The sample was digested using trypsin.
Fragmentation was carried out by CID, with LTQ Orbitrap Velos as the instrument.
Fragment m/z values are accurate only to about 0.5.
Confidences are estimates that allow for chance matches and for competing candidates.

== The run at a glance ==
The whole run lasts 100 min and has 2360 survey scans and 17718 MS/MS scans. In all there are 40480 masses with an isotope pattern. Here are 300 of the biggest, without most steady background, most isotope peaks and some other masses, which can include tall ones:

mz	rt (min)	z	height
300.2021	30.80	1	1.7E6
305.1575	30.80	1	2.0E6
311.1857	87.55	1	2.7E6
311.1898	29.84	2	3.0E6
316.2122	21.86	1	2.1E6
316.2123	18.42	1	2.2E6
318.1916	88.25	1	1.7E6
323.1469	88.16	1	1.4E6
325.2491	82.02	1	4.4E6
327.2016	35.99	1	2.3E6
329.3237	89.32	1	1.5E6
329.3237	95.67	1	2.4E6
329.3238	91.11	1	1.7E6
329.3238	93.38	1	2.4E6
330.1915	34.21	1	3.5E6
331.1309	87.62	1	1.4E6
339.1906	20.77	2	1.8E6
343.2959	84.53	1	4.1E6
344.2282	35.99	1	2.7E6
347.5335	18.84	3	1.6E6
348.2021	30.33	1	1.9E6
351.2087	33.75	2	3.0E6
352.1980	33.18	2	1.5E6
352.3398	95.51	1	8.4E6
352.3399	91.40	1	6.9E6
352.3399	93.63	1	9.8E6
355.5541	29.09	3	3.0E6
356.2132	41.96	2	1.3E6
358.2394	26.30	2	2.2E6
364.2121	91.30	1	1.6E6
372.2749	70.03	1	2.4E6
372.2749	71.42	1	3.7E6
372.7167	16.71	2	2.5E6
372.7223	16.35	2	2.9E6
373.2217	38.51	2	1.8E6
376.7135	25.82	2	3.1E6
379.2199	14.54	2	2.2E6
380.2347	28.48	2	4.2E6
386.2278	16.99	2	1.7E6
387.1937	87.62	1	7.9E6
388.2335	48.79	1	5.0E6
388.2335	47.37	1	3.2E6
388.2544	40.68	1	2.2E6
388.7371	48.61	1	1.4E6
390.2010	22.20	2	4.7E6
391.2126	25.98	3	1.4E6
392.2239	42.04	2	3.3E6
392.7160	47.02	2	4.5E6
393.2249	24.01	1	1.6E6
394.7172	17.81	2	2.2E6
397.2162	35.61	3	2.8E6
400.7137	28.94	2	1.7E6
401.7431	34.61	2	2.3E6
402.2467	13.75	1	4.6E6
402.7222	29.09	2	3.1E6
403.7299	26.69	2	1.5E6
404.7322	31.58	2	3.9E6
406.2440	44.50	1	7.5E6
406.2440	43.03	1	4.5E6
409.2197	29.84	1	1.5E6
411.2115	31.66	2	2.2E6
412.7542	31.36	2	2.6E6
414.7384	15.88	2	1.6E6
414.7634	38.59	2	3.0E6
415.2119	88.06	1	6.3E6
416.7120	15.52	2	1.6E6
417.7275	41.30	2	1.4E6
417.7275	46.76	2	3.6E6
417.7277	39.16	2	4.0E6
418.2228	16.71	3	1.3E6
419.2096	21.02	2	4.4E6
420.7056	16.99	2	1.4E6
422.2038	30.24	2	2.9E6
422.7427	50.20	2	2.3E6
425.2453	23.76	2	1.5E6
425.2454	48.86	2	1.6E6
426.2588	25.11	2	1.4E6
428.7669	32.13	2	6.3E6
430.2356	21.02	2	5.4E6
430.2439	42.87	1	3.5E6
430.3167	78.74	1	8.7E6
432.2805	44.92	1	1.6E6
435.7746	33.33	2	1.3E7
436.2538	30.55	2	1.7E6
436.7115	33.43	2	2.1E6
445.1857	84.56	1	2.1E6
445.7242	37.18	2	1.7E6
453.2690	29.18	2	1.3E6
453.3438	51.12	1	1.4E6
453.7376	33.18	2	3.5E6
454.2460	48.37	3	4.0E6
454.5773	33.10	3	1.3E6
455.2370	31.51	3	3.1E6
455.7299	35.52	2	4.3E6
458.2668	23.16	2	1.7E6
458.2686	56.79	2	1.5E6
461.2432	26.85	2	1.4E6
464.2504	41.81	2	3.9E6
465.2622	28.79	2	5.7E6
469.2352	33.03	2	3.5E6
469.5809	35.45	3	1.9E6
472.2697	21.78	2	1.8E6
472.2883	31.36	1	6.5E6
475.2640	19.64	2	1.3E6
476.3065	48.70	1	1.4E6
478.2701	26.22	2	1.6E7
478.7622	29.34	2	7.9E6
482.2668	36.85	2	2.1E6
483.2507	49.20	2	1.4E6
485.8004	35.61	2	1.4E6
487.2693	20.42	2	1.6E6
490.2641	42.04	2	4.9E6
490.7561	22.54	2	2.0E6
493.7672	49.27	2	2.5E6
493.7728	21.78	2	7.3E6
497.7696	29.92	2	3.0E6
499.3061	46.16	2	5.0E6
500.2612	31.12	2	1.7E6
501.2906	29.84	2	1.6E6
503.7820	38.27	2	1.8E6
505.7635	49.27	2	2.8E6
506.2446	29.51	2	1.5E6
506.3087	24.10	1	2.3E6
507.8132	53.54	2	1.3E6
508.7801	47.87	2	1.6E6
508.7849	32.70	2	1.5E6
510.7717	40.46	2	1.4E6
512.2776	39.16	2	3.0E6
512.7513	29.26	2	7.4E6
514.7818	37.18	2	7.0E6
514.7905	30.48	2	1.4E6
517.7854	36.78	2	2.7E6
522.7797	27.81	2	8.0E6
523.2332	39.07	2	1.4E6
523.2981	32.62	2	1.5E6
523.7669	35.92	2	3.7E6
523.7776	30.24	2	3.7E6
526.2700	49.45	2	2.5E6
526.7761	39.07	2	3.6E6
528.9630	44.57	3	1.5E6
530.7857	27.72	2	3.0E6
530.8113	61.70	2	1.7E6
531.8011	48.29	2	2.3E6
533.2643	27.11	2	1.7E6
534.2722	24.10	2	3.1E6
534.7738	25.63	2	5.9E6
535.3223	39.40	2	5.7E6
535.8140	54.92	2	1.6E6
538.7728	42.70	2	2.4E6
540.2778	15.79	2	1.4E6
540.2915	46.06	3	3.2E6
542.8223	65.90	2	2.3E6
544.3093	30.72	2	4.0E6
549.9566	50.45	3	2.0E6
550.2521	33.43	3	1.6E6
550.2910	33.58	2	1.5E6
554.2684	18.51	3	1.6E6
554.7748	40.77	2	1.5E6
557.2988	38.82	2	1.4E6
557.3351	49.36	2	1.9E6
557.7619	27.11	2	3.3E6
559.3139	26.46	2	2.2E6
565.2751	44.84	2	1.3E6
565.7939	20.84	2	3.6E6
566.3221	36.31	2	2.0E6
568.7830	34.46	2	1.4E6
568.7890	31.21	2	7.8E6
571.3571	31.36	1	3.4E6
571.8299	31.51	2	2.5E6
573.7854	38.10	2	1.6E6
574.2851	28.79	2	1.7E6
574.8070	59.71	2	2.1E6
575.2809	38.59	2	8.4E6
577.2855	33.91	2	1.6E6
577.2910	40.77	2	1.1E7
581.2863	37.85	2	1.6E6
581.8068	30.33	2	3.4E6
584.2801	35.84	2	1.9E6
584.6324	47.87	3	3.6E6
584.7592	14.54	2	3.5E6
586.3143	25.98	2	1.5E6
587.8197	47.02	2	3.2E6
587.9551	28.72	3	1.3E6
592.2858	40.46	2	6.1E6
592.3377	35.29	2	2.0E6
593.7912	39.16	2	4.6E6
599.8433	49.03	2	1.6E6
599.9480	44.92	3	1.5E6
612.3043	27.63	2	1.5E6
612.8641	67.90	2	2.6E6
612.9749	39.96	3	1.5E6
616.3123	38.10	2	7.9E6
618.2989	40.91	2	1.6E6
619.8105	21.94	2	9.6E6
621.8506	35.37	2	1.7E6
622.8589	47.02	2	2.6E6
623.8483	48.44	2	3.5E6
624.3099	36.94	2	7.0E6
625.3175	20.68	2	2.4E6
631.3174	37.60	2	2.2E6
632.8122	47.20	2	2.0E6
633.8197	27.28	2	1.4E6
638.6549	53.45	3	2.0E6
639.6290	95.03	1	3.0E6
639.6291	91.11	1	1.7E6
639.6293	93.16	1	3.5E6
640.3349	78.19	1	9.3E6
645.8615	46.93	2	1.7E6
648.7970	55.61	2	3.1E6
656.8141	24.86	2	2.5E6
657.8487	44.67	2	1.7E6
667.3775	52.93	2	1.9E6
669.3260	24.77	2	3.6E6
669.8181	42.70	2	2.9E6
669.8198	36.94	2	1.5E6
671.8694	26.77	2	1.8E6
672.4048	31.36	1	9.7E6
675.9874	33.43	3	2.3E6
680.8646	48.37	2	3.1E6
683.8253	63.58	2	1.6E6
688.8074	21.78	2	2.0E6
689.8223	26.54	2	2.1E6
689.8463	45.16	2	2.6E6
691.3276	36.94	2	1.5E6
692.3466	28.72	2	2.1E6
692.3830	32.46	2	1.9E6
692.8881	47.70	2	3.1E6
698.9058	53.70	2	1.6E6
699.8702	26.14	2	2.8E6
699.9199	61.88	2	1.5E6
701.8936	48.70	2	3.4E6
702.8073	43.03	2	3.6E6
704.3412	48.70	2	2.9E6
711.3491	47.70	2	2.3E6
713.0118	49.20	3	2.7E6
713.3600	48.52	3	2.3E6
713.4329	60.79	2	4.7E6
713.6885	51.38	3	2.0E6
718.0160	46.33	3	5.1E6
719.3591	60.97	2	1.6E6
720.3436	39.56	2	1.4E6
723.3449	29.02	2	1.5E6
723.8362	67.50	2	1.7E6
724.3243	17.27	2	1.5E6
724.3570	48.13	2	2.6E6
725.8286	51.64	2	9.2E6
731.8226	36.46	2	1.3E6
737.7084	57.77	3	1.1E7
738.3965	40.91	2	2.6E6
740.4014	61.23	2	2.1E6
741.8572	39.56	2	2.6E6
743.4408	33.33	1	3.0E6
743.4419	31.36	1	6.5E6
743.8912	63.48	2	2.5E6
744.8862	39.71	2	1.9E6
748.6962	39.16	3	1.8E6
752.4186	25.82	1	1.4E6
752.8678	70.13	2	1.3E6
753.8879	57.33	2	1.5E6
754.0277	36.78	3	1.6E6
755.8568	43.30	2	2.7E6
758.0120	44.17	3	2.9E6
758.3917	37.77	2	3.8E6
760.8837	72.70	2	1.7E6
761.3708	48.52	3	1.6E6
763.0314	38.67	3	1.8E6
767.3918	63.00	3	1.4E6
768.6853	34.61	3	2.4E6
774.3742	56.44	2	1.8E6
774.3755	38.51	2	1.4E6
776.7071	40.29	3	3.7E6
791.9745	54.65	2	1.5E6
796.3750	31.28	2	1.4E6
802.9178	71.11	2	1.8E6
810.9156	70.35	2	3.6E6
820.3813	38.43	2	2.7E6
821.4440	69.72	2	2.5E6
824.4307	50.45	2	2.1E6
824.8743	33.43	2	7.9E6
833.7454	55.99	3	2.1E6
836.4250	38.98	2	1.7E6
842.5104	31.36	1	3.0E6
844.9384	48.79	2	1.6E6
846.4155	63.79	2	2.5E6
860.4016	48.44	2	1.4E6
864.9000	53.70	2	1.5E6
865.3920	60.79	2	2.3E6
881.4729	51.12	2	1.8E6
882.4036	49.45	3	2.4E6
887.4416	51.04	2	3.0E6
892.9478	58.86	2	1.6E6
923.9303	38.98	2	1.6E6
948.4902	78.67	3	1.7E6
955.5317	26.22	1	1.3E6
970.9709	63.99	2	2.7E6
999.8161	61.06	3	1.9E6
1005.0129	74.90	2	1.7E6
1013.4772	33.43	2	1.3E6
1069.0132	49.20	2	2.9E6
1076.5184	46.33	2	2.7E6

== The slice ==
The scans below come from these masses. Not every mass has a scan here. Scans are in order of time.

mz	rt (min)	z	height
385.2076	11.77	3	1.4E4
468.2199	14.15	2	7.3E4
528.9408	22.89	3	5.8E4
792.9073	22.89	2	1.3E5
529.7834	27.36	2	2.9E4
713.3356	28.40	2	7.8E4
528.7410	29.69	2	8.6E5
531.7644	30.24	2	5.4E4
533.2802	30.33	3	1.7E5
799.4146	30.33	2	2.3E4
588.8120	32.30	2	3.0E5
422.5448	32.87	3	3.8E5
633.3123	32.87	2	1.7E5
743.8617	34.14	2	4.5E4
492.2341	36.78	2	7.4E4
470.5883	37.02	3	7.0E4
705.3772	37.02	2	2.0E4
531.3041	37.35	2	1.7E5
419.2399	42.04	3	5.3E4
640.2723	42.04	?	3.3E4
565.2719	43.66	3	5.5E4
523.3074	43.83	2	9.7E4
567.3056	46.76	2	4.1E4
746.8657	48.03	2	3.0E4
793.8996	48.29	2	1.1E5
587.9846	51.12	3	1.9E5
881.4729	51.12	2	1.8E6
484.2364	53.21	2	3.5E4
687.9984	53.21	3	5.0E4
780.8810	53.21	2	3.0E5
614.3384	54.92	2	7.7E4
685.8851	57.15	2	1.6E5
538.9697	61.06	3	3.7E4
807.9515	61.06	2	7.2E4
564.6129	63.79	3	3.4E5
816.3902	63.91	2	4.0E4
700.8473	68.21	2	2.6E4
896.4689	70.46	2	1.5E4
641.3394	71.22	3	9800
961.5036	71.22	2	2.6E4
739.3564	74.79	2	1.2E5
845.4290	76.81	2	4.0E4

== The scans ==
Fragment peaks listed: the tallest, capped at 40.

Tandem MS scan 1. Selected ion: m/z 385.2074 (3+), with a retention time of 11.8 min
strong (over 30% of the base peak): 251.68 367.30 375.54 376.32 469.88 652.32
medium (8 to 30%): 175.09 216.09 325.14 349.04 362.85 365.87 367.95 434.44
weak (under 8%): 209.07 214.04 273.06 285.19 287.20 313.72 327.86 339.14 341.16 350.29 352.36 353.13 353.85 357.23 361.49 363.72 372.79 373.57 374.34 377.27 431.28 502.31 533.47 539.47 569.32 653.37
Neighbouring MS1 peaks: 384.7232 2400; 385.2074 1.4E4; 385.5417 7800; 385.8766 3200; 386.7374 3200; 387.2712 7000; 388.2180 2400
Proposed peptide: SQAHLDAGAKR (very high, 99%)
Matched peaks:
| m/z | ion |
|---|---|
| 251.68 | y5 2+ |
| 469.88 | y9 2+ |
| 652.32 | b6 |
| 434.44 | y8 2+ |
| 216.09 | b2 |
| 175.09 | y1 |
| 365.87 | y7 2+ |
| 653.37 | b6 13C |
| 431.28 | y4 |
| 287.20 | b3 |
| 285.19 | y2-H2O |
| 502.31 | y5 |

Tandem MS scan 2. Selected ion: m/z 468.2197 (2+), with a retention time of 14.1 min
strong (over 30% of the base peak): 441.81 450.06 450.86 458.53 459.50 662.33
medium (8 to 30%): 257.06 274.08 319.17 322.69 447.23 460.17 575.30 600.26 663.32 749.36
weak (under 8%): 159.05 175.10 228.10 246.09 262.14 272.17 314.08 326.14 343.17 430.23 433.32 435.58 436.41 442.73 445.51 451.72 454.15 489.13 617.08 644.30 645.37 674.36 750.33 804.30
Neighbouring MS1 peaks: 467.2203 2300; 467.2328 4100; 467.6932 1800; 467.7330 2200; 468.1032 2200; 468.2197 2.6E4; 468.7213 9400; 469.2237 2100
Proposed peptide: WSSQQGSR (very high, 99%)
Matched peaks:
| m/z | ion |
|---|---|
| 459.50 | precursor-H2O 2+ |
| 662.33 | y6 |
| 322.69 | y6-H2O 2+ |
| 319.17 | y3 |
| 749.36 | y7 |
| 447.23 | y4 |
| 274.08 | b2 |
| 575.30 | y5 |
| 257.06 | b2-NH3 |
| 600.26 | b5-NH3 |
| 663.32 | y6 13C |
| 460.17 | precursor-NH3 2+ |
| 644.30 | y6-H2O |
| 489.13 | b4 |
| 343.17 | b3-H2O |
| 262.14 | y2 |
| 246.09 | a2 |
| 175.10 | y1 |
| 674.36 | b6 |
| 750.33 | y7 13C |
| 430.23 | y4-NH3 |

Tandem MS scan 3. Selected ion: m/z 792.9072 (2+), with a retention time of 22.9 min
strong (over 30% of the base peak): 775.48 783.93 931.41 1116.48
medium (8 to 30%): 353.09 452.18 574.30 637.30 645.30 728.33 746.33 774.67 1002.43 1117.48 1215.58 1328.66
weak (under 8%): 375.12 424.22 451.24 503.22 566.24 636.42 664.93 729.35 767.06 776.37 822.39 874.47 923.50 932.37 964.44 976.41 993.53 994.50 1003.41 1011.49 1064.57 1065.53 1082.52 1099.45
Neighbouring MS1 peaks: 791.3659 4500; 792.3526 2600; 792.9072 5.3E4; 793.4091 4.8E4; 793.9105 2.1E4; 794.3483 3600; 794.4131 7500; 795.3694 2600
Proposed peptide: QQLVNAGQTAAQNNK (very high, 99%)
Matched peaks:
| m/z | ion |
|---|---|
| 783.93 | precursor-H2O 2+ |
| 1116.48 | y11 |
| 931.41 | y9 |
| 637.30 | b6-NH3 |
| 1002.43 | y10 |
| 574.30 | y5 |
| 746.33 | y7 |
| 1215.58 | y12 |
| 353.09 | b3-NH3 |
| 1117.48 | y11 13C |
| 728.33 | y7-H2O |
| 645.30 | y6 |
| 1328.66 | y13 |
| 452.18 | b4-NH3 |
| 923.50 | b9-NH3 |
| 932.37 | y9 13C |
| 451.24 | b4-H2O |
| 1099.45 | y11-NH3 |
| 503.22 | y4 |
| 993.53 | b10-H2O |
| 375.12 | y3 |
| 1003.41 | y10 13C |
| 1065.53 | b11-NH3 |
| 874.47 | y8 |
| 822.39 | b8-NH3 |
| 636.42 | b6-H2O |
| 664.93 | y13 2+ |
| 1064.57 | b11-H2O |
| 1011.49 | b10 |
| 566.24 | b5-NH3 |
| 1082.52 | b11 |

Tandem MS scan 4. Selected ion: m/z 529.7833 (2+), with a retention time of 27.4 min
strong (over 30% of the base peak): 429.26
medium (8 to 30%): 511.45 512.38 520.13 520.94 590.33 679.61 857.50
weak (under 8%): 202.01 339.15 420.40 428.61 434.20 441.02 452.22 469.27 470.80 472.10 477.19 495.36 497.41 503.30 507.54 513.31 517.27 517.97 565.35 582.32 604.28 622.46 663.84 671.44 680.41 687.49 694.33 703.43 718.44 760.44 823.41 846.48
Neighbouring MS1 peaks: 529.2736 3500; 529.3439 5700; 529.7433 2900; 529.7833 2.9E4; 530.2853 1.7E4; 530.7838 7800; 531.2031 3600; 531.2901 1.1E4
Proposed peptide: SNPGILNTSR (very high, 99%)
Matched peaks:
| m/z | ion |
|---|---|
| 429.26 | y8 2+ |
| 520.94 | precursor-H2O 2+ |
| 590.33 | y5 |
| 857.50 | y8 |
| 469.27 | b5 |
| 477.19 | y4 |
| 452.22 | b5-NH3 |
| 760.44 | y7 |
| 202.01 | b2 |
| 582.32 | b6 |
| 703.43 | y6 |
| 339.15 | b4-NH3 |

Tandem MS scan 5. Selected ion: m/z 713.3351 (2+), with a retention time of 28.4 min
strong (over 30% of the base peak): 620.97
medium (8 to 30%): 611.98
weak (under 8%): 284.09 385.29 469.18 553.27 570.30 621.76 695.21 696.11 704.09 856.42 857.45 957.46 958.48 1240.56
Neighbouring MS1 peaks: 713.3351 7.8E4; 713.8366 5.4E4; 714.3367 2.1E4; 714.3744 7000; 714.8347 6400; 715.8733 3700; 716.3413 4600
Proposed peptide: ANPGETPYNATYK (high, 90%)
Matched peaks:
| m/z | ion |
|---|---|
| 620.97 | y11 2+ |
| 611.98 | y11-H2O 2+ |
| 856.42 | y7 |
| 957.46 | y8 |
| 857.45 | y7 13C |
| 1240.56 | y11 |
| 553.27 | b6-NH3 |
| 570.30 | b6 |
| 958.48 | y8 13C |
| 469.18 | b5 |

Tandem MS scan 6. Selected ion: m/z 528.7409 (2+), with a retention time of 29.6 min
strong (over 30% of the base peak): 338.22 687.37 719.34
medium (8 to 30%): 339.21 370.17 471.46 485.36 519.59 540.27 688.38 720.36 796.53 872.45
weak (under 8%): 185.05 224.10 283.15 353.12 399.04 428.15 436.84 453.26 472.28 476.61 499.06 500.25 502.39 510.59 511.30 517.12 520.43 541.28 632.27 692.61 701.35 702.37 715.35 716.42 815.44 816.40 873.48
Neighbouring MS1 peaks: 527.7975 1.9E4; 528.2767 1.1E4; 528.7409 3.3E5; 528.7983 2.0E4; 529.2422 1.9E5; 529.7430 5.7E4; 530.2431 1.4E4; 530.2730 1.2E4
Proposed peptide: SPGQFSDYR (very high, 99%)
Matched peaks:
| m/z | ion |
|---|---|
| 338.22 | y2 |
| 719.34 | b7 |
| 687.37 | y5 |
| 485.36 | y8 2+ |
| 720.36 | b7 13C |
| 872.45 | y7 |
| 540.27 | y4 |
| 370.17 | b4 |
| 519.59 | precursor-H2O 2+ |
| 688.38 | y5 13C |
| 815.44 | y6 |
| 701.35 | b7-H2O |
| 873.48 | y7 13C |
| 453.26 | y3 |
| 185.05 | b2 |
| 500.25 | b5-NH3 |
| 541.28 | y4 13C |
| 436.84 | y7 2+ |
| 353.12 | b4-NH3 |
| 816.40 | y6 13C |
| 224.10 | b3-H2O |

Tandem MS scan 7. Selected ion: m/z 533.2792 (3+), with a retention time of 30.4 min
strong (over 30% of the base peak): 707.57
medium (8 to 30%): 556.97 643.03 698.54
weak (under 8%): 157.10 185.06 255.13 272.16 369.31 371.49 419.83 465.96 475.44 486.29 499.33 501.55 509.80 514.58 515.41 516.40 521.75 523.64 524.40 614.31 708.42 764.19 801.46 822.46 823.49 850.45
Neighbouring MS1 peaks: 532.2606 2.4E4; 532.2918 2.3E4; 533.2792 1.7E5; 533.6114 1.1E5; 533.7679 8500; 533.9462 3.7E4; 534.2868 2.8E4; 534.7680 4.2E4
Proposed peptide: ALQ[Deamidated]GDPEQQDVIRK (high, 85%) / another sequence or form (very low, 15%)
Matched peaks:
| m/z | ion |
|---|---|
| 707.57 | y12 2+ |
| 643.03 | y11 2+ |
| 556.97 | y9 2+ |
| 698.54 | y12-H2O 2+ |
| 515.41 | y4 |
| 509.80 | y13 3+ |
| 822.46 | b8-H2O |
| 185.06 | b2 |
| 516.40 | y4 13C |
| 157.10 | a2 |

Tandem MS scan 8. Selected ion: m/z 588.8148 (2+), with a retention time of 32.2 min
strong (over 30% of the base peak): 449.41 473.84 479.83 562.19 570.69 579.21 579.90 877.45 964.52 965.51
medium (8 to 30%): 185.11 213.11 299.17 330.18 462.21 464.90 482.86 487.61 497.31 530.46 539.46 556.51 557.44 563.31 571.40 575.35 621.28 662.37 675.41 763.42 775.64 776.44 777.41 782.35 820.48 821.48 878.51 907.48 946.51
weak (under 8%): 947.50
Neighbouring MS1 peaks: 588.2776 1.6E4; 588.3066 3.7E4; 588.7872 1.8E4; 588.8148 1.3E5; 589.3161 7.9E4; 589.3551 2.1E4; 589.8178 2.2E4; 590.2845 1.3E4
Proposed peptide: VIGSGTSLDTAR (very high, 99%)
Matched peaks:
| m/z | ion |
|---|---|
| 964.52 | y10 |
| 579.90 | precursor-H2O 2+ |
| 965.51 | y10 13C |
| 539.46 | y11 2+ |
| 820.48 | y8 |
| 662.37 | y6 |
| 482.86 | y10 2+ |
| 946.51 | y10-H2O |
| 763.42 | y7 |
| 530.46 | y11-H2O 2+ |
| 462.21 | y4 |
| 575.35 | y5 |
| 907.48 | y9 |
| 213.11 | b2 |
| 185.11 | a2 |
| 330.18 | y3-NH3 |
| 821.48 | y8 13C |
| 497.31 | b6-H2O |

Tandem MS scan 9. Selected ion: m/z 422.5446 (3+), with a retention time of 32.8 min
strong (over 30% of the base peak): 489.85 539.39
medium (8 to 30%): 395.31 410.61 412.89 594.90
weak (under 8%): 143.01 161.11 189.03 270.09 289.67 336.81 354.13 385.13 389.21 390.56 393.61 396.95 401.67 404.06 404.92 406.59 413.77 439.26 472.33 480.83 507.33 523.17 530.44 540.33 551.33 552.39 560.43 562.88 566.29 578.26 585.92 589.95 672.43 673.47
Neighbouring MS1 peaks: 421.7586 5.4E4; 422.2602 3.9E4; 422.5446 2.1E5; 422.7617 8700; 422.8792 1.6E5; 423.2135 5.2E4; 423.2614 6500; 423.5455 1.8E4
Proposed peptide: STVTGLEM[Oxidation]FHK (very high, 99%)
Matched peaks:
| m/z | ion |
|---|---|
| 539.39 | y9 2+ |
| 489.85 | y8 2+ |
| 410.61 | y6 2+ |
| 189.03 | b2 |
| 439.26 | y7 2+ |
| 589.95 | y10 2+ |
| 270.09 | b3-H2O |
| 161.11 | a2 |
| 551.33 | b10-H2O 2+ |
| 289.67 | y4 2+ |

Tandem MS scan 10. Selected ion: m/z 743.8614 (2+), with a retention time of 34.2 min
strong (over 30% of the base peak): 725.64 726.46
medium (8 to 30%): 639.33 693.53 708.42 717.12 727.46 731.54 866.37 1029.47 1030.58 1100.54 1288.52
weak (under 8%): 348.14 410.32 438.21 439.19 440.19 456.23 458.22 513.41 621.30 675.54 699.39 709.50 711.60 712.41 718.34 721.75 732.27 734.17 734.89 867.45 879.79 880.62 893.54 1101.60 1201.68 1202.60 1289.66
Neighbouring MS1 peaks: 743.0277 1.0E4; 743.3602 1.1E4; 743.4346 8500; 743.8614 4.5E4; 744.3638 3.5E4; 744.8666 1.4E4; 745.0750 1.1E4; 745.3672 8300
Proposed peptide: TPSTAYNLYQSNK (very high, 99%)
Matched peaks:
| m/z | ion |
|---|---|
| 1029.47 | y8 |
| 866.37 | y7 |
| 693.53 | y12 2+ |
| 1030.58 | y8 13C |
| 639.33 | y5 |
| 1100.54 | y9 |
| 1288.52 | y11 |
| 1101.60 | y9 13C |
| 1201.68 | y10 |
| 734.89 | precursor-H2O 2+ |
| 440.19 | b5-H2O |
| 1289.66 | y11 13C |
| 348.14 | y3 |
| 867.45 | y7 13C |
| 1202.60 | y10 13C |

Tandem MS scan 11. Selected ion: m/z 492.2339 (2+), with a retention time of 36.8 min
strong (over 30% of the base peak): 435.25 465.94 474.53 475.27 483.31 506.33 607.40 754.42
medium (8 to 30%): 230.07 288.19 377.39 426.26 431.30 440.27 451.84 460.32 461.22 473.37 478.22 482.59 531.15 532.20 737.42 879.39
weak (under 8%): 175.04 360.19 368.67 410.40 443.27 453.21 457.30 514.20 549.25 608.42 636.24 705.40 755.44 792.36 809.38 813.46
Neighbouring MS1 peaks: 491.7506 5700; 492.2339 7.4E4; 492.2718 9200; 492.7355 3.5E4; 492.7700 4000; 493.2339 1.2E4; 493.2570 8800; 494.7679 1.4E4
Proposed peptide: NDM[Oxidation]TAFLR (very high, 99%)
Matched peaks:
| m/z | ion |
|---|---|
| 483.31 | precursor-H2O 2+ |
| 435.25 | y3 |
| 607.40 | y5 |
| 754.42 | y6 |
| 506.33 | y4 |
| 460.32 | b4-H2O |
| 288.19 | y2 |
| 737.42 | y6-NH3 |
| 426.26 | y7-H2O 2+ |
| 478.22 | b4 |
| 531.15 | b5-H2O |
| 230.07 | b2 |
| 549.25 | b5 |
| 755.44 | y6 13C |
| 175.04 | y1 |
| 608.42 | y5 13C |
| 360.19 | b3-NH3 |
| 809.38 | b7 |
| 792.36 | b7-NH3 |

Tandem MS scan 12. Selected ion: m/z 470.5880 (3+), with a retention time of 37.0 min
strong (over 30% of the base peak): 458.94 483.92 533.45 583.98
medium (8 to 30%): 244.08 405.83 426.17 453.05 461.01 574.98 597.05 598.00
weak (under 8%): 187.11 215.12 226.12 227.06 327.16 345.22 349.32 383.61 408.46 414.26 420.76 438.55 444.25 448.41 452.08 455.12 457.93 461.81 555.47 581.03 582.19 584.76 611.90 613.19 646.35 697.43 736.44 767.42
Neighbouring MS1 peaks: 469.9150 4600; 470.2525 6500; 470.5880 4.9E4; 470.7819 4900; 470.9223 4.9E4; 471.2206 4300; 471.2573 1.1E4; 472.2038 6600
Proposed peptide: DQTVGVIGTGHIGR (very high, 99%)
Matched peaks:
| m/z | ion |
|---|---|
| 583.98 | y12 2+ |
| 483.92 | y10 2+ |
| 533.45 | y11 2+ or b11 2+ |
| 574.98 | y12-H2O 2+ |
| 426.17 | b4-H2O |
| 244.08 | b2 |
| 405.83 | y8 2+ |
| 444.25 | b4 |
| 349.32 | y7 2+ |
| 697.43 | y7 |
| 215.12 | y2-NH3 |
| 226.12 | b2-H2O |

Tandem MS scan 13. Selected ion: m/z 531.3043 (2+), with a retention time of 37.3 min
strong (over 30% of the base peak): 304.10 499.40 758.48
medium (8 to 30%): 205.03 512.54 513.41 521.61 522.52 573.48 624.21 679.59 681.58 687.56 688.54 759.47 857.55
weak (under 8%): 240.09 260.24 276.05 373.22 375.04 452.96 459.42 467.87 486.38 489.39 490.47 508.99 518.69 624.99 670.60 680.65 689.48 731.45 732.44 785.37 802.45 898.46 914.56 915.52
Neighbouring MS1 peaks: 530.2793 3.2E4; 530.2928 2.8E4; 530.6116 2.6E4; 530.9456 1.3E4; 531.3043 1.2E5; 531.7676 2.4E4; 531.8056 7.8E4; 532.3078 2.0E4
Proposed peptide: M[Oxidation]GVANSILIK (very high, 99%)
Matched peaks:
| m/z | ion |
|---|---|
| 758.48 | y7 |
| 304.10 | b3 |
| 687.56 | y6 |
| 522.52 | precursor-H2O 2+ |
| 759.47 | y7 13C |
| 573.48 | y5 |
| 857.55 | y8 |
| 205.03 | b2 |
| 915.52 | b9 |
| 373.22 | y3 |
| 276.05 | a3 |
| 375.04 | b4 |
| 914.56 | y9 |
| 898.46 | b9-NH3 |
| 802.45 | b8 |
| 486.38 | y4 |
| 785.37 | b8-NH3 |
| 260.24 | y2 |

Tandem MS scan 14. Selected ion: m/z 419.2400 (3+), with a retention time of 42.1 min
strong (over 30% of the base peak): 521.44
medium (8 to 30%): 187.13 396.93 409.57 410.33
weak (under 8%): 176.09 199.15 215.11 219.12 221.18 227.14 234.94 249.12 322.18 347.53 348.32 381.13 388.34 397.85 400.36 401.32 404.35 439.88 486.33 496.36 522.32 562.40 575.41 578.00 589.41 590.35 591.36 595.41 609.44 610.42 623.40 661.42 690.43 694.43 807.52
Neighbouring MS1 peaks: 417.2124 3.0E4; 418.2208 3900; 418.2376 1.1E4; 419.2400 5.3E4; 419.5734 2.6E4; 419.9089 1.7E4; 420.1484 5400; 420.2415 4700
Proposed peptide: TLYAIVVDPHK (low, 50%) / TIYAIVVDPHK (low, 50%)
The sequence fits with Ile and with Leu.
Matched peaks for the leading candidate:
| m/z | ion |
|---|---|
| 521.44 | y9 2+ |
| 187.13 | a2 |
| 578.00 | y10 2+ |
| 215.11 | b2 |
| 404.35 | y7 2+ |
| 439.88 | y8 2+ |
| 694.43 | y6 |
| 595.41 | y5 |

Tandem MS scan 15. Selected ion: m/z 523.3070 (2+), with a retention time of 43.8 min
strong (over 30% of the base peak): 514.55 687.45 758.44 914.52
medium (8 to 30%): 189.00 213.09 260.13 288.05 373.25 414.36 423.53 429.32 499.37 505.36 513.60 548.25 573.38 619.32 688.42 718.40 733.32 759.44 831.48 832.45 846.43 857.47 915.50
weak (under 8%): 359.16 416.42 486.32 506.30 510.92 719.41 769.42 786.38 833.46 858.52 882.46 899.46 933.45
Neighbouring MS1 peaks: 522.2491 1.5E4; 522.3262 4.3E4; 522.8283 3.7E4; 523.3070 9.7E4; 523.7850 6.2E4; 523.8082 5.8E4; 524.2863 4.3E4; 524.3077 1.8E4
Against scan 13, the neutral mass is about 15.99 Da lighter. The peaks in common include scan 13's y3, y4, y5, y6, y7, y8 and y9. Shifted by that mass: scan 13's b2 to 189.00, b3 to 288.05, b4 to 359.16, b8 to 786.38, b9 to 899.46.
Proposed peptide: MGVANSILIK (very high, 99%)
Matched peaks:
| m/z | ion |
|---|---|
| 758.44 | y7 |
| 687.45 | y6 |
| 914.52 | y9 |
| 514.55 | precursor-H2O 2+ |
| 288.05 | b3 |
| 759.44 | y7 13C |
| 857.47 | y8 |
| 429.32 | y8 2+ |
| 573.38 | y5 |
| 189.00 | b2 |
| 260.13 | y2 or a3 |
| 915.50 | y9 13C |
| 373.25 | y3 |
| 688.42 | y6 13C |
| 899.46 | b9 |
| 359.16 | b4 |
| 882.46 | b9-NH3 |
| 769.42 | b8-NH3 |
| 486.32 | y4 |
| 858.52 | y8 13C |
| 786.38 | b8 |

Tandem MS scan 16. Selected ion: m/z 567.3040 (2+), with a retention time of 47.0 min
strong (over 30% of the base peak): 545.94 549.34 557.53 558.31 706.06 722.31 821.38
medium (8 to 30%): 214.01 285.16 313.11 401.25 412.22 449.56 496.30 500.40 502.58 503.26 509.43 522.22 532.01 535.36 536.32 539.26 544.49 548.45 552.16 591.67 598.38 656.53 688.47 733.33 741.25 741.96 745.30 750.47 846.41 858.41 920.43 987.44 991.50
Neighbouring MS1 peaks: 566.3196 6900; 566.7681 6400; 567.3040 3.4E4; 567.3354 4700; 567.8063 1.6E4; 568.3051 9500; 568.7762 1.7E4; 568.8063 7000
Proposed peptide: AAAVVWM[Oxidation]LEK (very high, 99%)
Matched peaks:
| m/z | ion |
|---|---|
| 821.38 | y6 |
| 722.31 | y5 |
| 987.44 | b9 |
| 313.11 | b4 |
| 412.22 | b5 |
| 920.43 | y7 |
| 496.30 | y8 2+ |
| 536.32 | y4 |
| 991.50 | y8 |
| 285.16 | a4 |
| 858.41 | b8 |
| 214.01 | b3 |
| 598.38 | b6 |
| 532.01 | y9 2+ |
| 745.30 | b7 |

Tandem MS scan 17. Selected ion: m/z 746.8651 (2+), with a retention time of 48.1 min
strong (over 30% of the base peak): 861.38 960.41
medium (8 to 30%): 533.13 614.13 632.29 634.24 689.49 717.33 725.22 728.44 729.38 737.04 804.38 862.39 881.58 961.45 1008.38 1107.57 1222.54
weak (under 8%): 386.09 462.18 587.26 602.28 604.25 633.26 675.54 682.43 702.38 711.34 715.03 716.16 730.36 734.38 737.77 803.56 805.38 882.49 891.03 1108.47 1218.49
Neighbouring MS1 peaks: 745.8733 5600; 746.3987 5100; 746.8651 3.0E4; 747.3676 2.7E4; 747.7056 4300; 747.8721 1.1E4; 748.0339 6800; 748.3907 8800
Proposed peptide: AAGADFVGSDDLVQK (very high, 99%)
Matched peaks:
| m/z | ion |
|---|---|
| 861.38 | y8 |
| 960.41 | y9 |
| 632.29 | b7 |
| 862.39 | y8 13C |
| 533.13 | b6 |
| 804.38 | y7 |
| 1107.57 | y10 |
| 961.45 | y9 13C |
| 1222.54 | y11 |
| 717.33 | y6 |
| 386.09 | b5 |
| 702.38 | y14-H2O 2+ |
| 1108.47 | y10 13C |
| 805.38 | y7 13C |
| 604.25 | a7 |
| 737.77 | precursor-H2O 2+ |
| 633.26 | b7 13C |
| 1218.49 | b13 |
| 602.28 | y5 |
| 711.34 | y14 2+ |

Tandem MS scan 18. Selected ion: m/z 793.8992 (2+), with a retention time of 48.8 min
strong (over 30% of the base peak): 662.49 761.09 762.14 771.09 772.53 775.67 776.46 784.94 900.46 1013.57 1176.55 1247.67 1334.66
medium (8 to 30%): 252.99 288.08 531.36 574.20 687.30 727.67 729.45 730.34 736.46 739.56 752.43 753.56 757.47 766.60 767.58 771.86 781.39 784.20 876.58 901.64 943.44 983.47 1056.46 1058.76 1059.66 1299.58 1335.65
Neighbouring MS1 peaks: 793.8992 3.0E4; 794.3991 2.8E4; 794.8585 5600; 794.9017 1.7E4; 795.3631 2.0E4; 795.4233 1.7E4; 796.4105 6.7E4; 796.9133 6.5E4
Proposed peptide: DHSAYLQQIQDLR (very high, 99%)
Matched peaks:
| m/z | ion |
|---|---|
| 1013.57 | y8 |
| 900.46 | y7 |
| 1334.66 | y11 |
| 772.53 | y6 |
| 1247.67 | y10 |
| 784.94 | precursor-H2O 2+ |
| 1176.55 | y9 |
| 687.30 | b6 |
| 1299.58 | b11 |
| 736.46 | y12 2+ |
| 288.08 | y2 |
| 1056.46 | b9 |
| 943.44 | b8 |
| 531.36 | y4 |
| 574.20 | b5 |
| 1335.65 | y11 13C |
| 252.99 | b2 |
| 901.64 | y7 13C |

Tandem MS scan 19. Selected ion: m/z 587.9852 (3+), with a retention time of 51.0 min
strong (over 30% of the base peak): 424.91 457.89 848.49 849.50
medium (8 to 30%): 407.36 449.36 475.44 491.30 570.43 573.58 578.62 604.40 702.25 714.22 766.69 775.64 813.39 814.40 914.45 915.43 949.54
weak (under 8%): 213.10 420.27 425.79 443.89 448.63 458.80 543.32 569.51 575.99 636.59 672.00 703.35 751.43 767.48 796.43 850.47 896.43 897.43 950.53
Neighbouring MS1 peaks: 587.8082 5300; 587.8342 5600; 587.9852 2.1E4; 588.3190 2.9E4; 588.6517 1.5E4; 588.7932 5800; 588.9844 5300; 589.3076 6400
Proposed peptide: IVDSQGNVTPFIATATK (very high, 99%)
Matched peaks:
| m/z | ion |
|---|---|
| 424.91 | y8 2+ |
| 848.49 | y8 |
| 457.89 | b9 2+ |
| 849.50 | y8 13C |
| 813.39 | b8 |
| 914.45 | b9 |
| 475.44 | y9 2+ |
| 775.64 | y15 2+ |
| 407.36 | b8 2+ |
| 915.43 | b9 13C |
| 714.22 | b7 |
| 949.54 | y9 |
| 814.40 | b8 13C |
| 491.30 | y5 |
| 604.40 | y6 |
| 897.43 | b9-NH3 |
| 751.43 | y7 |
| 672.00 | b13 2+ |
| 796.43 | b8-NH3 |
| 896.43 | b9-H2O |
| 543.32 | b5 |
| 213.10 | b2 |
| 420.27 | y4 |
| 950.53 | y9 13C |

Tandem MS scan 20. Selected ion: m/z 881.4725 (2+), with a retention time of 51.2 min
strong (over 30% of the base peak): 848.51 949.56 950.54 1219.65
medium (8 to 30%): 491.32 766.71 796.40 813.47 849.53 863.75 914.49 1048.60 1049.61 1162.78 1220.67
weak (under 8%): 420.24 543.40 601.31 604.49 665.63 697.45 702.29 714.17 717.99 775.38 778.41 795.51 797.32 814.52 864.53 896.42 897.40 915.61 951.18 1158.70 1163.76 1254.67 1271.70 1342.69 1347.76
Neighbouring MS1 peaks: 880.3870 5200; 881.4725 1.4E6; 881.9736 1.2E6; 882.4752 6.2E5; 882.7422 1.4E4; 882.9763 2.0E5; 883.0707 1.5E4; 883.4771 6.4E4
Same neutral mass as scan 19, at another charge and at about the same time. The peaks in common include scan 19's b8, b9, y4, y5, y6, y8, y9 and y15 2+.
Proposed peptide: IVDSQGNVTPFIATATK (very high, 99%)
Matched peaks:
| m/z | ion |
|---|---|
| 949.56 | y9 |
| 848.51 | y8 |
| 1219.65 | y12 |
| 950.54 | y9 13C |
| 813.47 | b8 |
| 849.53 | y8 13C |
| 1048.60 | y10 |
| 1220.67 | y12 13C |
| 491.32 | y5 |
| 796.40 | b8-NH3 |
| 1162.78 | y11 |
| 766.71 | y15-H2O 2+ |
| 914.49 | b9 |
| 1049.61 | y10 13C |
| 814.52 | b8 13C |
| 897.40 | b9-NH3 |
| 1163.76 | y11 13C |
| 795.51 | b8-H2O |
| 1271.70 | b12 |
| 601.31 | y12-H2O 2+ |
| 697.45 | b7-NH3 |
| 420.24 | y4 |
| 1347.76 | y13 |
| 604.49 | y6 |
| 543.40 | b5 |
| 896.42 | b9-H2O |
| 1158.70 | b11 |
| 915.61 | b9 13C |
| 797.32 | b8-NH3 13C |
| 717.99 | y14 2+ |
| 1342.69 | b13 |
| 1254.67 | b12-NH3 |
| 775.38 | y15 2+ |

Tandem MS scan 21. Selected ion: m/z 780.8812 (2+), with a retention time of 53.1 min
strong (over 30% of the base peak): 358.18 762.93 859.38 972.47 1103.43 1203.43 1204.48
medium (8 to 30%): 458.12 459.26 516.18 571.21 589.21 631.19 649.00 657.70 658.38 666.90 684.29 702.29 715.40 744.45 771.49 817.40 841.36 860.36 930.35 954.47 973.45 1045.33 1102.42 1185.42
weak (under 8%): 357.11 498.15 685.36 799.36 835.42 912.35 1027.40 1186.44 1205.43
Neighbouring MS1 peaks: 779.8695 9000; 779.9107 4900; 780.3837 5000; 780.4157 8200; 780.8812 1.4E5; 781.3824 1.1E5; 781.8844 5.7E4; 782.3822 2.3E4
Proposed peptide: IDQTMIDLDGTPNK (very high, 99%)
Matched peaks:
| m/z | ion |
|---|---|
| 972.47 | y9 |
| 859.38 | y8 |
| 1203.43 | b11 |
| 1103.43 | y10 |
| 358.18 | y3 |
| 1204.48 | y11 |
| 657.70 | y12-H2O 2+ |
| 589.21 | b5 |
| 1185.42 | b11-H2O |
| 631.19 | y6 |
| 744.45 | y7 |
| 702.29 | b6 |
| 571.21 | b5-H2O |
| 516.18 | y5 |
| 666.90 | y12 2+ |
| 1045.33 | b9 |
| 930.35 | b8 |
| 684.29 | b6-H2O |
| 459.26 | y4 |
| 954.47 | y9-H2O |
| 973.45 | y9 13C |
| 458.12 | b4 |
| 841.36 | y8-H2O |
| 817.40 | b7 |
| 1102.42 | b10 |
| 715.40 | y13-H2O 2+ |
| 860.36 | y8 13C |
| 498.15 | y5-H2O |
| 1205.43 | y11 13C |
| 1027.40 | b9-H2O |
| 357.11 | b3 |
| 799.36 | b7-H2O |
| 912.35 | b8-H2O |

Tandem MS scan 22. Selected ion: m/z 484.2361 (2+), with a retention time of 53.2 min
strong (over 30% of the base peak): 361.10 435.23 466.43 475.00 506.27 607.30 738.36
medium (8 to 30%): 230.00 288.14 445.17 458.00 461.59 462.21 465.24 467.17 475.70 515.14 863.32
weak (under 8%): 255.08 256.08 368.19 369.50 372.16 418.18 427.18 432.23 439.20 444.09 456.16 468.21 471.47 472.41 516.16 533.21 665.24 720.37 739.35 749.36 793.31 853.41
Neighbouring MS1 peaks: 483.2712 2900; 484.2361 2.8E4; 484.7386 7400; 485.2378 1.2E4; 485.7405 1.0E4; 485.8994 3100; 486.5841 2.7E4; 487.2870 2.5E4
Relative to scan 11, the neutral mass is about 16.00 Da lighter. Recurring here: scan 11's b2, y2, y3, y4 and y5. Shifted by that mass: that scan's b4 to 462.21, b5 to 533.21, b7 to 793.31, y6 to 738.36.
Proposed peptide: NDMTAFLR (very high, 99%)
Matched peaks:
| m/z | ion |
|---|---|
| 475.00 | precursor-H2O 2+ |
| 607.30 | y5 |
| 738.36 | y6 |
| 506.27 | y4 |
| 435.23 | y3 |
| 361.10 | b3 |
| 462.21 | b4 |
| 230.00 | b2 |
| 288.14 | y2 |
| 515.14 | b5-H2O |
| 445.17 | b4-NH3 |
| 427.18 | y7 2+ |
| 720.37 | y6-H2O |
| 444.09 | b4-H2O |
| 739.35 | y6 13C |
| 853.41 | y7 |
| 533.21 | b5 |
| 793.31 | b7 |

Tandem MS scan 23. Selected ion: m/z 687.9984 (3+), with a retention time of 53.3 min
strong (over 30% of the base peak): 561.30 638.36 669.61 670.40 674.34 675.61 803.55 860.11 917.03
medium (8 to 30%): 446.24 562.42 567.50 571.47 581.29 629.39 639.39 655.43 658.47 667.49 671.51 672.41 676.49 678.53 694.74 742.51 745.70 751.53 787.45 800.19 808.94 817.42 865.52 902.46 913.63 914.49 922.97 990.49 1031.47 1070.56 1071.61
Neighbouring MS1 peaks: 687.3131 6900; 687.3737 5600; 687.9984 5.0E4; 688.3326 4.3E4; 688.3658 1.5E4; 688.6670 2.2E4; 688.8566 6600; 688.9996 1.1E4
Proposed peptide: AGTNIDDKSEEDLIDLDAK (very high, 99%)
Matched peaks:
| m/z | ion |
|---|---|
| 674.34 | y6 |
| 803.55 | y14 2+ |
| 561.30 | y5 |
| 638.36 | b12 2+ |
| 917.03 | y16 2+ |
| 860.11 | y15 2+ |
| 751.53 | b14 2+ |
| 629.39 | b12-H2O 2+ |
| 922.97 | b17 2+ |
| 902.46 | y8 or b9 |
| 787.45 | y7 |
| 742.51 | b14-H2O 2+ |
| 1031.47 | y9 or b10 |
| 808.94 | b15 2+ |
| 446.24 | y4 |
| 562.42 | y5 13C |
| 694.74 | b13 2+ |
| 865.52 | b16 2+ |

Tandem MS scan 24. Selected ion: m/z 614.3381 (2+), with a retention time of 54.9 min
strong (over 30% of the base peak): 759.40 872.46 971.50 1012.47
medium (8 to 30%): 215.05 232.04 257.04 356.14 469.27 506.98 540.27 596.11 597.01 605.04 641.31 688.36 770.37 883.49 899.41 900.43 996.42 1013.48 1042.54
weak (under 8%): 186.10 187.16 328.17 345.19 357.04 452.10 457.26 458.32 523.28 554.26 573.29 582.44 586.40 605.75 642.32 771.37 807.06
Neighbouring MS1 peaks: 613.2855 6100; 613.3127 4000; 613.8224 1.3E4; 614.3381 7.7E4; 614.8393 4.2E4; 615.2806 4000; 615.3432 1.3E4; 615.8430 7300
Proposed peptide: NAAVLADDLIGR (very high, 99%)
Matched peaks:
| m/z | ion |
|---|---|
| 872.46 | y8 |
| 759.40 | y7 |
| 971.50 | y9 |
| 996.42 | b10 |
| 688.36 | y6 |
| 356.14 | b4 |
| 257.04 | b3 |
| 770.37 | b8 |
| 469.27 | b5 |
| 1042.54 | y10 |
| 540.27 | b6 |
| 883.49 | b9 |
| 215.05 | y2-NH3 |
| 232.04 | y2 |
| 573.29 | y5 |
| 357.04 | b4 13C |
| 523.28 | b6-NH3 |
| 771.37 | b8 13C |
| 452.10 | b5-NH3 |
| 186.10 | b2 |
| 345.19 | y3 |
| 458.32 | y4 |

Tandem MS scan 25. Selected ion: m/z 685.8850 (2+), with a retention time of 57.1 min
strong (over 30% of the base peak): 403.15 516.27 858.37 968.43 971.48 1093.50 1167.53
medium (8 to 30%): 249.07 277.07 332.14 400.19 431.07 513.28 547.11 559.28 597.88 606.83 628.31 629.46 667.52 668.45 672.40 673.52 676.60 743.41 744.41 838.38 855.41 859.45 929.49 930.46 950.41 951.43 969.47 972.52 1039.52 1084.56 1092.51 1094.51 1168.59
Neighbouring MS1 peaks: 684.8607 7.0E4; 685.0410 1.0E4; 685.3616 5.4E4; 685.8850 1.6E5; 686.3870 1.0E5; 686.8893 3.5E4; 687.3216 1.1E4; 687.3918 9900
Proposed peptide: ASQILDNLIAQGK (very high, 99%)
Matched peaks:
| m/z | ion |
|---|---|
| 858.37 | y8 |
| 971.48 | y9 |
| 403.15 | y4 |
| 968.43 | b9 |
| 1167.53 | b11 |
| 516.27 | y5 |
| 859.45 | y8 13C |
| 1084.56 | y10 |
| 951.43 | b9-NH3 |
| 743.41 | y7 |
| 1039.52 | b10 |
| 597.88 | y11-H2O 2+ |
| 855.41 | b8 |
| 513.28 | b5 |
| 606.83 | y11 2+ |
| 838.38 | b8-NH3 |
| 332.14 | y3 |
| 969.47 | b9 13C |
| 972.52 | y9 13C |
| 400.19 | b4 |
| 950.41 | b9-H2O |
| 744.41 | y7 13C |
| 629.46 | y6 |
| 628.31 | b6 |
| 1168.59 | b11 13C |

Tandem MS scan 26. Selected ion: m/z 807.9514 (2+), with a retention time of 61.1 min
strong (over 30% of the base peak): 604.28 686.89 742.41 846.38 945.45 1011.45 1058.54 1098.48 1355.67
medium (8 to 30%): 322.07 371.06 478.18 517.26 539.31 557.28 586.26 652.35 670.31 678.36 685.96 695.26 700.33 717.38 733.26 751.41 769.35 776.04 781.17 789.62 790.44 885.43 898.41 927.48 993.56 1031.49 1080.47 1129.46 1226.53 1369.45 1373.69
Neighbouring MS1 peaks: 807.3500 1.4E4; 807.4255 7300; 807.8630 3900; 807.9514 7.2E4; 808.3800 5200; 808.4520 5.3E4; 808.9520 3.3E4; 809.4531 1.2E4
Proposed peptide: LQESVIVEISKEQI (very high, 99%)
Matched peaks:
| m/z | ion |
|---|---|
| 742.41 | b13 2+ or y13-H2O 2+ |
| 604.28 | y5 |
| 1058.54 | y9 |
| 945.45 | y8 |
| 1355.67 | b12 |
| 846.38 | y7 |
| 1098.48 | b10 |
| 1011.45 | b9 |
| 517.26 | y4 |
| 717.38 | y6 |
| 678.36 | b12 2+ or y12-H2O 2+ |
| 751.41 | b7-H2O or y13 2+ |
| 1226.53 | b11 |
| 769.35 | b7 |
| 898.41 | b8 |
| 670.31 | b6 |
| 927.48 | y8-H2O |
| 557.28 | b5 |
| 1080.47 | b10-H2O |
| 993.56 | b9-H2O |
| 371.06 | b3 |
| 586.26 | y5-H2O |
| 539.31 | b5-H2O |
| 700.33 | y6-NH3 |
| 652.35 | b6-H2O |
| 1373.69 | y12 |

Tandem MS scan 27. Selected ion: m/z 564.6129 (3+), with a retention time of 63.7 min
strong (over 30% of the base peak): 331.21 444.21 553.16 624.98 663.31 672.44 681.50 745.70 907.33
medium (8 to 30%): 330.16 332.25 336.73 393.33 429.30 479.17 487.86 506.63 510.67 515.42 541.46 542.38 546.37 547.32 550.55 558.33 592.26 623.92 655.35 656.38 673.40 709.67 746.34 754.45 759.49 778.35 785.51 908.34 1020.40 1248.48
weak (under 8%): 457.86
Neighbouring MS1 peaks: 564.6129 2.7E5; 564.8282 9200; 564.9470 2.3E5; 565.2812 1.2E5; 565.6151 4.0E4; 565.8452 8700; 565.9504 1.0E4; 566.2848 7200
Proposed peptide: [Acetyl]-DSFSALQVIEDNGVR (very low, 35%) / AASTARGEREMGNSVR (very low, 5%) / another sequence or form (low, 60%)
The evidence is split between these peptides.
Matched peaks for the leading candidate:
| m/z | ion |
|---|---|
| 672.44 | b12-H2O 2+ |
| 331.21 | y3 |
| 681.50 | b12 2+ |
| 663.31 | b6 |
| 515.42 | y9 2+ |
| 709.67 | b13 2+ |
| 479.17 | b4 |

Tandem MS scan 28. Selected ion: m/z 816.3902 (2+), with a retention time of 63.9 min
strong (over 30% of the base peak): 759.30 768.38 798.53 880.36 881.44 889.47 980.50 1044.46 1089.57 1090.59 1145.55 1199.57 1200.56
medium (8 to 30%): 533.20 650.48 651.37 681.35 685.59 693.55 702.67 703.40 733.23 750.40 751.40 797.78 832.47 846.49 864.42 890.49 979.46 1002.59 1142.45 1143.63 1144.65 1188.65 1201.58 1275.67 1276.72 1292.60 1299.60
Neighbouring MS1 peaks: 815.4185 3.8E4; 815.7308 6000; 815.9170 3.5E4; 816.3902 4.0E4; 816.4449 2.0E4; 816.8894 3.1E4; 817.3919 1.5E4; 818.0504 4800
Proposed peptide: GGPQFTYISLDDYR (very high, 99%)
Matched peaks:
| m/z | ion |
|---|---|
| 768.38 | y6 |
| 881.44 | y7 |
| 1044.46 | y8 |
| 1145.55 | y9 |
| 759.30 | y12 2+ |
| 864.42 | b8 |
| 750.40 | y6-H2O or y12-H2O 2+ |
| 733.23 | b7-H2O |
| 1292.60 | y10 |
| 846.49 | b8-H2O |
| 681.35 | y5 |

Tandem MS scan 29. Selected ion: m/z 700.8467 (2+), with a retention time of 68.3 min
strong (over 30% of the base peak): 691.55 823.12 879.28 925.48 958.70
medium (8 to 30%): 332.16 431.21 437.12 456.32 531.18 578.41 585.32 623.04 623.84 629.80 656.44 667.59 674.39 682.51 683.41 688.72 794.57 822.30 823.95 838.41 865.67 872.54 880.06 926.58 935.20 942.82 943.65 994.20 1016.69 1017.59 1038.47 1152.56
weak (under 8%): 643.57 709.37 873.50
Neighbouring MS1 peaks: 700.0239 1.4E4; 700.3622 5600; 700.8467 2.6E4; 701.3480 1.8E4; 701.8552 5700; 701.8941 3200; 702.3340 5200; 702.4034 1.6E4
Proposed peptide: TFNLSEMFVANK (very high, 99%)
Matched peaks:
| m/z | ion |
|---|---|
| 925.48 | y8 |
| 691.55 | precursor-H2O 2+ |
| 1152.56 | y10 |
| 838.41 | y7 |
| 1038.47 | y9 |
| 926.58 | y8 13C |
| 578.41 | y5 |
| 332.16 | y3 |
| 674.39 | b6-H2O |
| 431.21 | y4 |
| 709.37 | y6 |

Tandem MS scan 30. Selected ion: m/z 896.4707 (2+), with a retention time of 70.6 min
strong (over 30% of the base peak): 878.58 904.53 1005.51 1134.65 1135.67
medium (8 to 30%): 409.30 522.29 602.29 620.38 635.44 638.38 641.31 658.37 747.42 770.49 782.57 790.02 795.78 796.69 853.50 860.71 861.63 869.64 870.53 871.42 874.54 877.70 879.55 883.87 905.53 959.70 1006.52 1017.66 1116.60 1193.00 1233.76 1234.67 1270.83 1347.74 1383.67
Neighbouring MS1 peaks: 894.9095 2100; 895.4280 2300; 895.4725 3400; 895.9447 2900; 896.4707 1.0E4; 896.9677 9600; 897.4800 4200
Proposed peptide: LAMENVETPTALIFSR (very high, 99%)
Matched peaks:
| m/z | ion |
|---|---|
| 1134.65 | y10 |
| 904.53 | y8 |
| 1005.51 | y9 |
| 1135.67 | y10 13C |
| 1006.52 | y9 13C |
| 1347.74 | y12 |
| 641.31 | b6-NH3 |
| 658.37 | b6 |
| 1116.60 | y10-H2O |
| 905.53 | y8 13C |
| 1233.76 | y11 |
| 522.29 | y4 |
| 635.44 | y5 |
| 409.30 | y3 |
| 770.49 | b7-NH3 |
| 1383.67 | b13 |
| 1234.67 | y11 13C |

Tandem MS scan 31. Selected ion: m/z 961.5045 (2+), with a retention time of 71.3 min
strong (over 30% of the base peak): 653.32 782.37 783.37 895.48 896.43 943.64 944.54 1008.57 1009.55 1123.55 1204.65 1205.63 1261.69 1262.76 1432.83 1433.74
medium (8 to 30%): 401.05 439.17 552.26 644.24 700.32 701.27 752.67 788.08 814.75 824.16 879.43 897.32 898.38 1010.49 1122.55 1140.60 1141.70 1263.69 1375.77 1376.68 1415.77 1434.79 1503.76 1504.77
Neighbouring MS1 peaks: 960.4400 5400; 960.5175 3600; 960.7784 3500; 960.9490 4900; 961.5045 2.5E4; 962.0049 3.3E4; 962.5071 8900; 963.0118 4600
Proposed peptide: EFAAAGNGPVLIETLTYR (very high, 99%)
Matched peaks:
| m/z | ion |
|---|---|
| 782.37 | y6 |
| 1261.69 | y11 |
| 895.48 | y7 |
| 1204.65 | y10 |
| 1262.76 | y11 13C |
| 1008.57 | y8 |
| 1432.83 | y13 |
| 783.37 | y6 13C |
| 896.43 | y7 13C |
| 1009.55 | y8 13C |
| 653.32 | y5 |
| 1433.74 | y13 13C |
| 1205.63 | y10 13C |
| 1123.55 | b12-NH3 |
| 1375.77 | y12 |
| 788.08 | y15 2+ |
| 439.17 | y3 |
| 1376.68 | y12 13C |
| 1503.76 | y14 |
| 701.27 | b8-NH3 |
| 1415.77 | y13-NH3 |
| 401.05 | b4-H2O |
| 752.67 | y14 2+ |
| 1140.60 | b12 |
| 552.26 | y4 |
| 700.32 | b8-H2O |
| 1504.77 | y14 13C |
| 644.24 | b7-NH3 |
| 1122.55 | b12-H2O |

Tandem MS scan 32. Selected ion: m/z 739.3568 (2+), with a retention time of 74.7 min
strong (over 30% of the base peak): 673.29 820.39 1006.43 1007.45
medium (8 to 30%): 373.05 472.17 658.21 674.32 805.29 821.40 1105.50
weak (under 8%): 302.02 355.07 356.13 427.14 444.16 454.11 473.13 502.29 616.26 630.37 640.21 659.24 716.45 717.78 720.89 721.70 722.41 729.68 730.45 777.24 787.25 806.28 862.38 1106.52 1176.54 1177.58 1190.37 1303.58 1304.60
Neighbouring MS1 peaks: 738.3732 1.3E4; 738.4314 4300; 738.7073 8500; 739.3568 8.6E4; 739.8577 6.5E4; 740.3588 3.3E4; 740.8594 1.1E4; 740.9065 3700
Proposed peptide: DGEAVWFGNDVLR (very high, 99%)
Matched peaks:
| m/z | ion |
|---|---|
| 1006.43 | y8 |
| 820.39 | y7 |
| 673.29 | y6 |
| 1007.45 | y8 13C |
| 658.21 | b6 |
| 472.17 | b5 |
| 805.29 | b7 |
| 821.40 | y7 13C |
| 373.05 | b4 |
| 1105.50 | y9 |
| 674.32 | y6 13C |
| 1106.52 | y9 13C |
| 616.26 | y5 |
| 806.28 | b7 13C |
| 454.11 | b5-H2O |
| 787.25 | b7-H2O |
| 444.16 | a5 |
| 640.21 | b6-H2O |
| 659.24 | b6 13C |
| 1176.54 | y10 |
| 355.07 | b4-H2O |
| 302.02 | b3 |
| 730.45 | precursor-H2O 2+ |
| 777.24 | a7 |
| 1304.60 | b12 13C |
| 1303.58 | b12 |
| 502.29 | y4 |
| 862.38 | b8 |
| 1190.37 | b11 |
| 1177.58 | y10 13C |
| 473.13 | b5 13C |

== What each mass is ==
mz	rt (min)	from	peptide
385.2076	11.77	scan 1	SQAHLDAGAKR
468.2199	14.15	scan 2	WSSQQGSR
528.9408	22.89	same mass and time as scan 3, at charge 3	QQLVNAGQTAAQNNK
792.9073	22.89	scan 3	QQLVNAGQTAAQNNK
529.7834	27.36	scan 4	SNPGILNTSR
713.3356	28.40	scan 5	ANPGETPYNATYK
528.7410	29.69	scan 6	SPGQFSDYR
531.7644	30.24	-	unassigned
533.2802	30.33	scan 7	ALQ[Deamidated]GDPEQQDVIRK
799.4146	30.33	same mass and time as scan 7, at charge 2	ALQ[Deamidated]GDPEQQDVIRK
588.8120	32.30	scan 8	VIGSGTSLDTAR
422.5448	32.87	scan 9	STVTGLEM[Oxidation]FHK
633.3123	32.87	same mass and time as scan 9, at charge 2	STVTGLEM[Oxidation]FHK
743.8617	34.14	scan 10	TPSTAYNLYQSNK
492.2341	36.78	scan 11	NDM[Oxidation]TAFLR
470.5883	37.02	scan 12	DQTVGVIGTGHIGR
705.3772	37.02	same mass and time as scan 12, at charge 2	DQTVGVIGTGHIGR
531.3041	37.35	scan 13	M[Oxidation]GVANSILIK
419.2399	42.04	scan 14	TLYAIVVDPHK (I or L uncertain)
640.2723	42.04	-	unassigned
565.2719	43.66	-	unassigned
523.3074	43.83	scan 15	MGVANSILIK
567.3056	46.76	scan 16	AAAVVWM[Oxidation]LEK
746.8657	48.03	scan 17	AAGADFVGSDDLVQK
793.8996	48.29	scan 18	DHSAYLQQIQDLR
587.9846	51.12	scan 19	IVDSQGNVTPFIATATK
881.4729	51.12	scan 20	IVDSQGNVTPFIATATK
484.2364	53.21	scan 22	NDMTAFLR
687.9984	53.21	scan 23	AGTNIDDKSEEDLIDLDAK
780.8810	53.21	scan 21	IDQTMIDLDGTPNK
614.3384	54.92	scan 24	NAAVLADDLIGR
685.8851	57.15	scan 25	ASQILDNLIAQGK
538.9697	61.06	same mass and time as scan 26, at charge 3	LQESVIVEISKEQI
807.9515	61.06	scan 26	LQESVIVEISKEQI
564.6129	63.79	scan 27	[Acetyl]-DSFSALQVIEDNGVR (only a guess)
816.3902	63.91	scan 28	GGPQFTYISLDDYR
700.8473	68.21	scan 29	TFNLSEMFVANK
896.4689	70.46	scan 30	LAMENVETPTALIFSR
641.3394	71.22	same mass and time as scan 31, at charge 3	EFAAAGNGPVLIETLTYR
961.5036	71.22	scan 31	EFAAAGNGPVLIETLTYR
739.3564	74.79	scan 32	DGEAVWFGNDVLR
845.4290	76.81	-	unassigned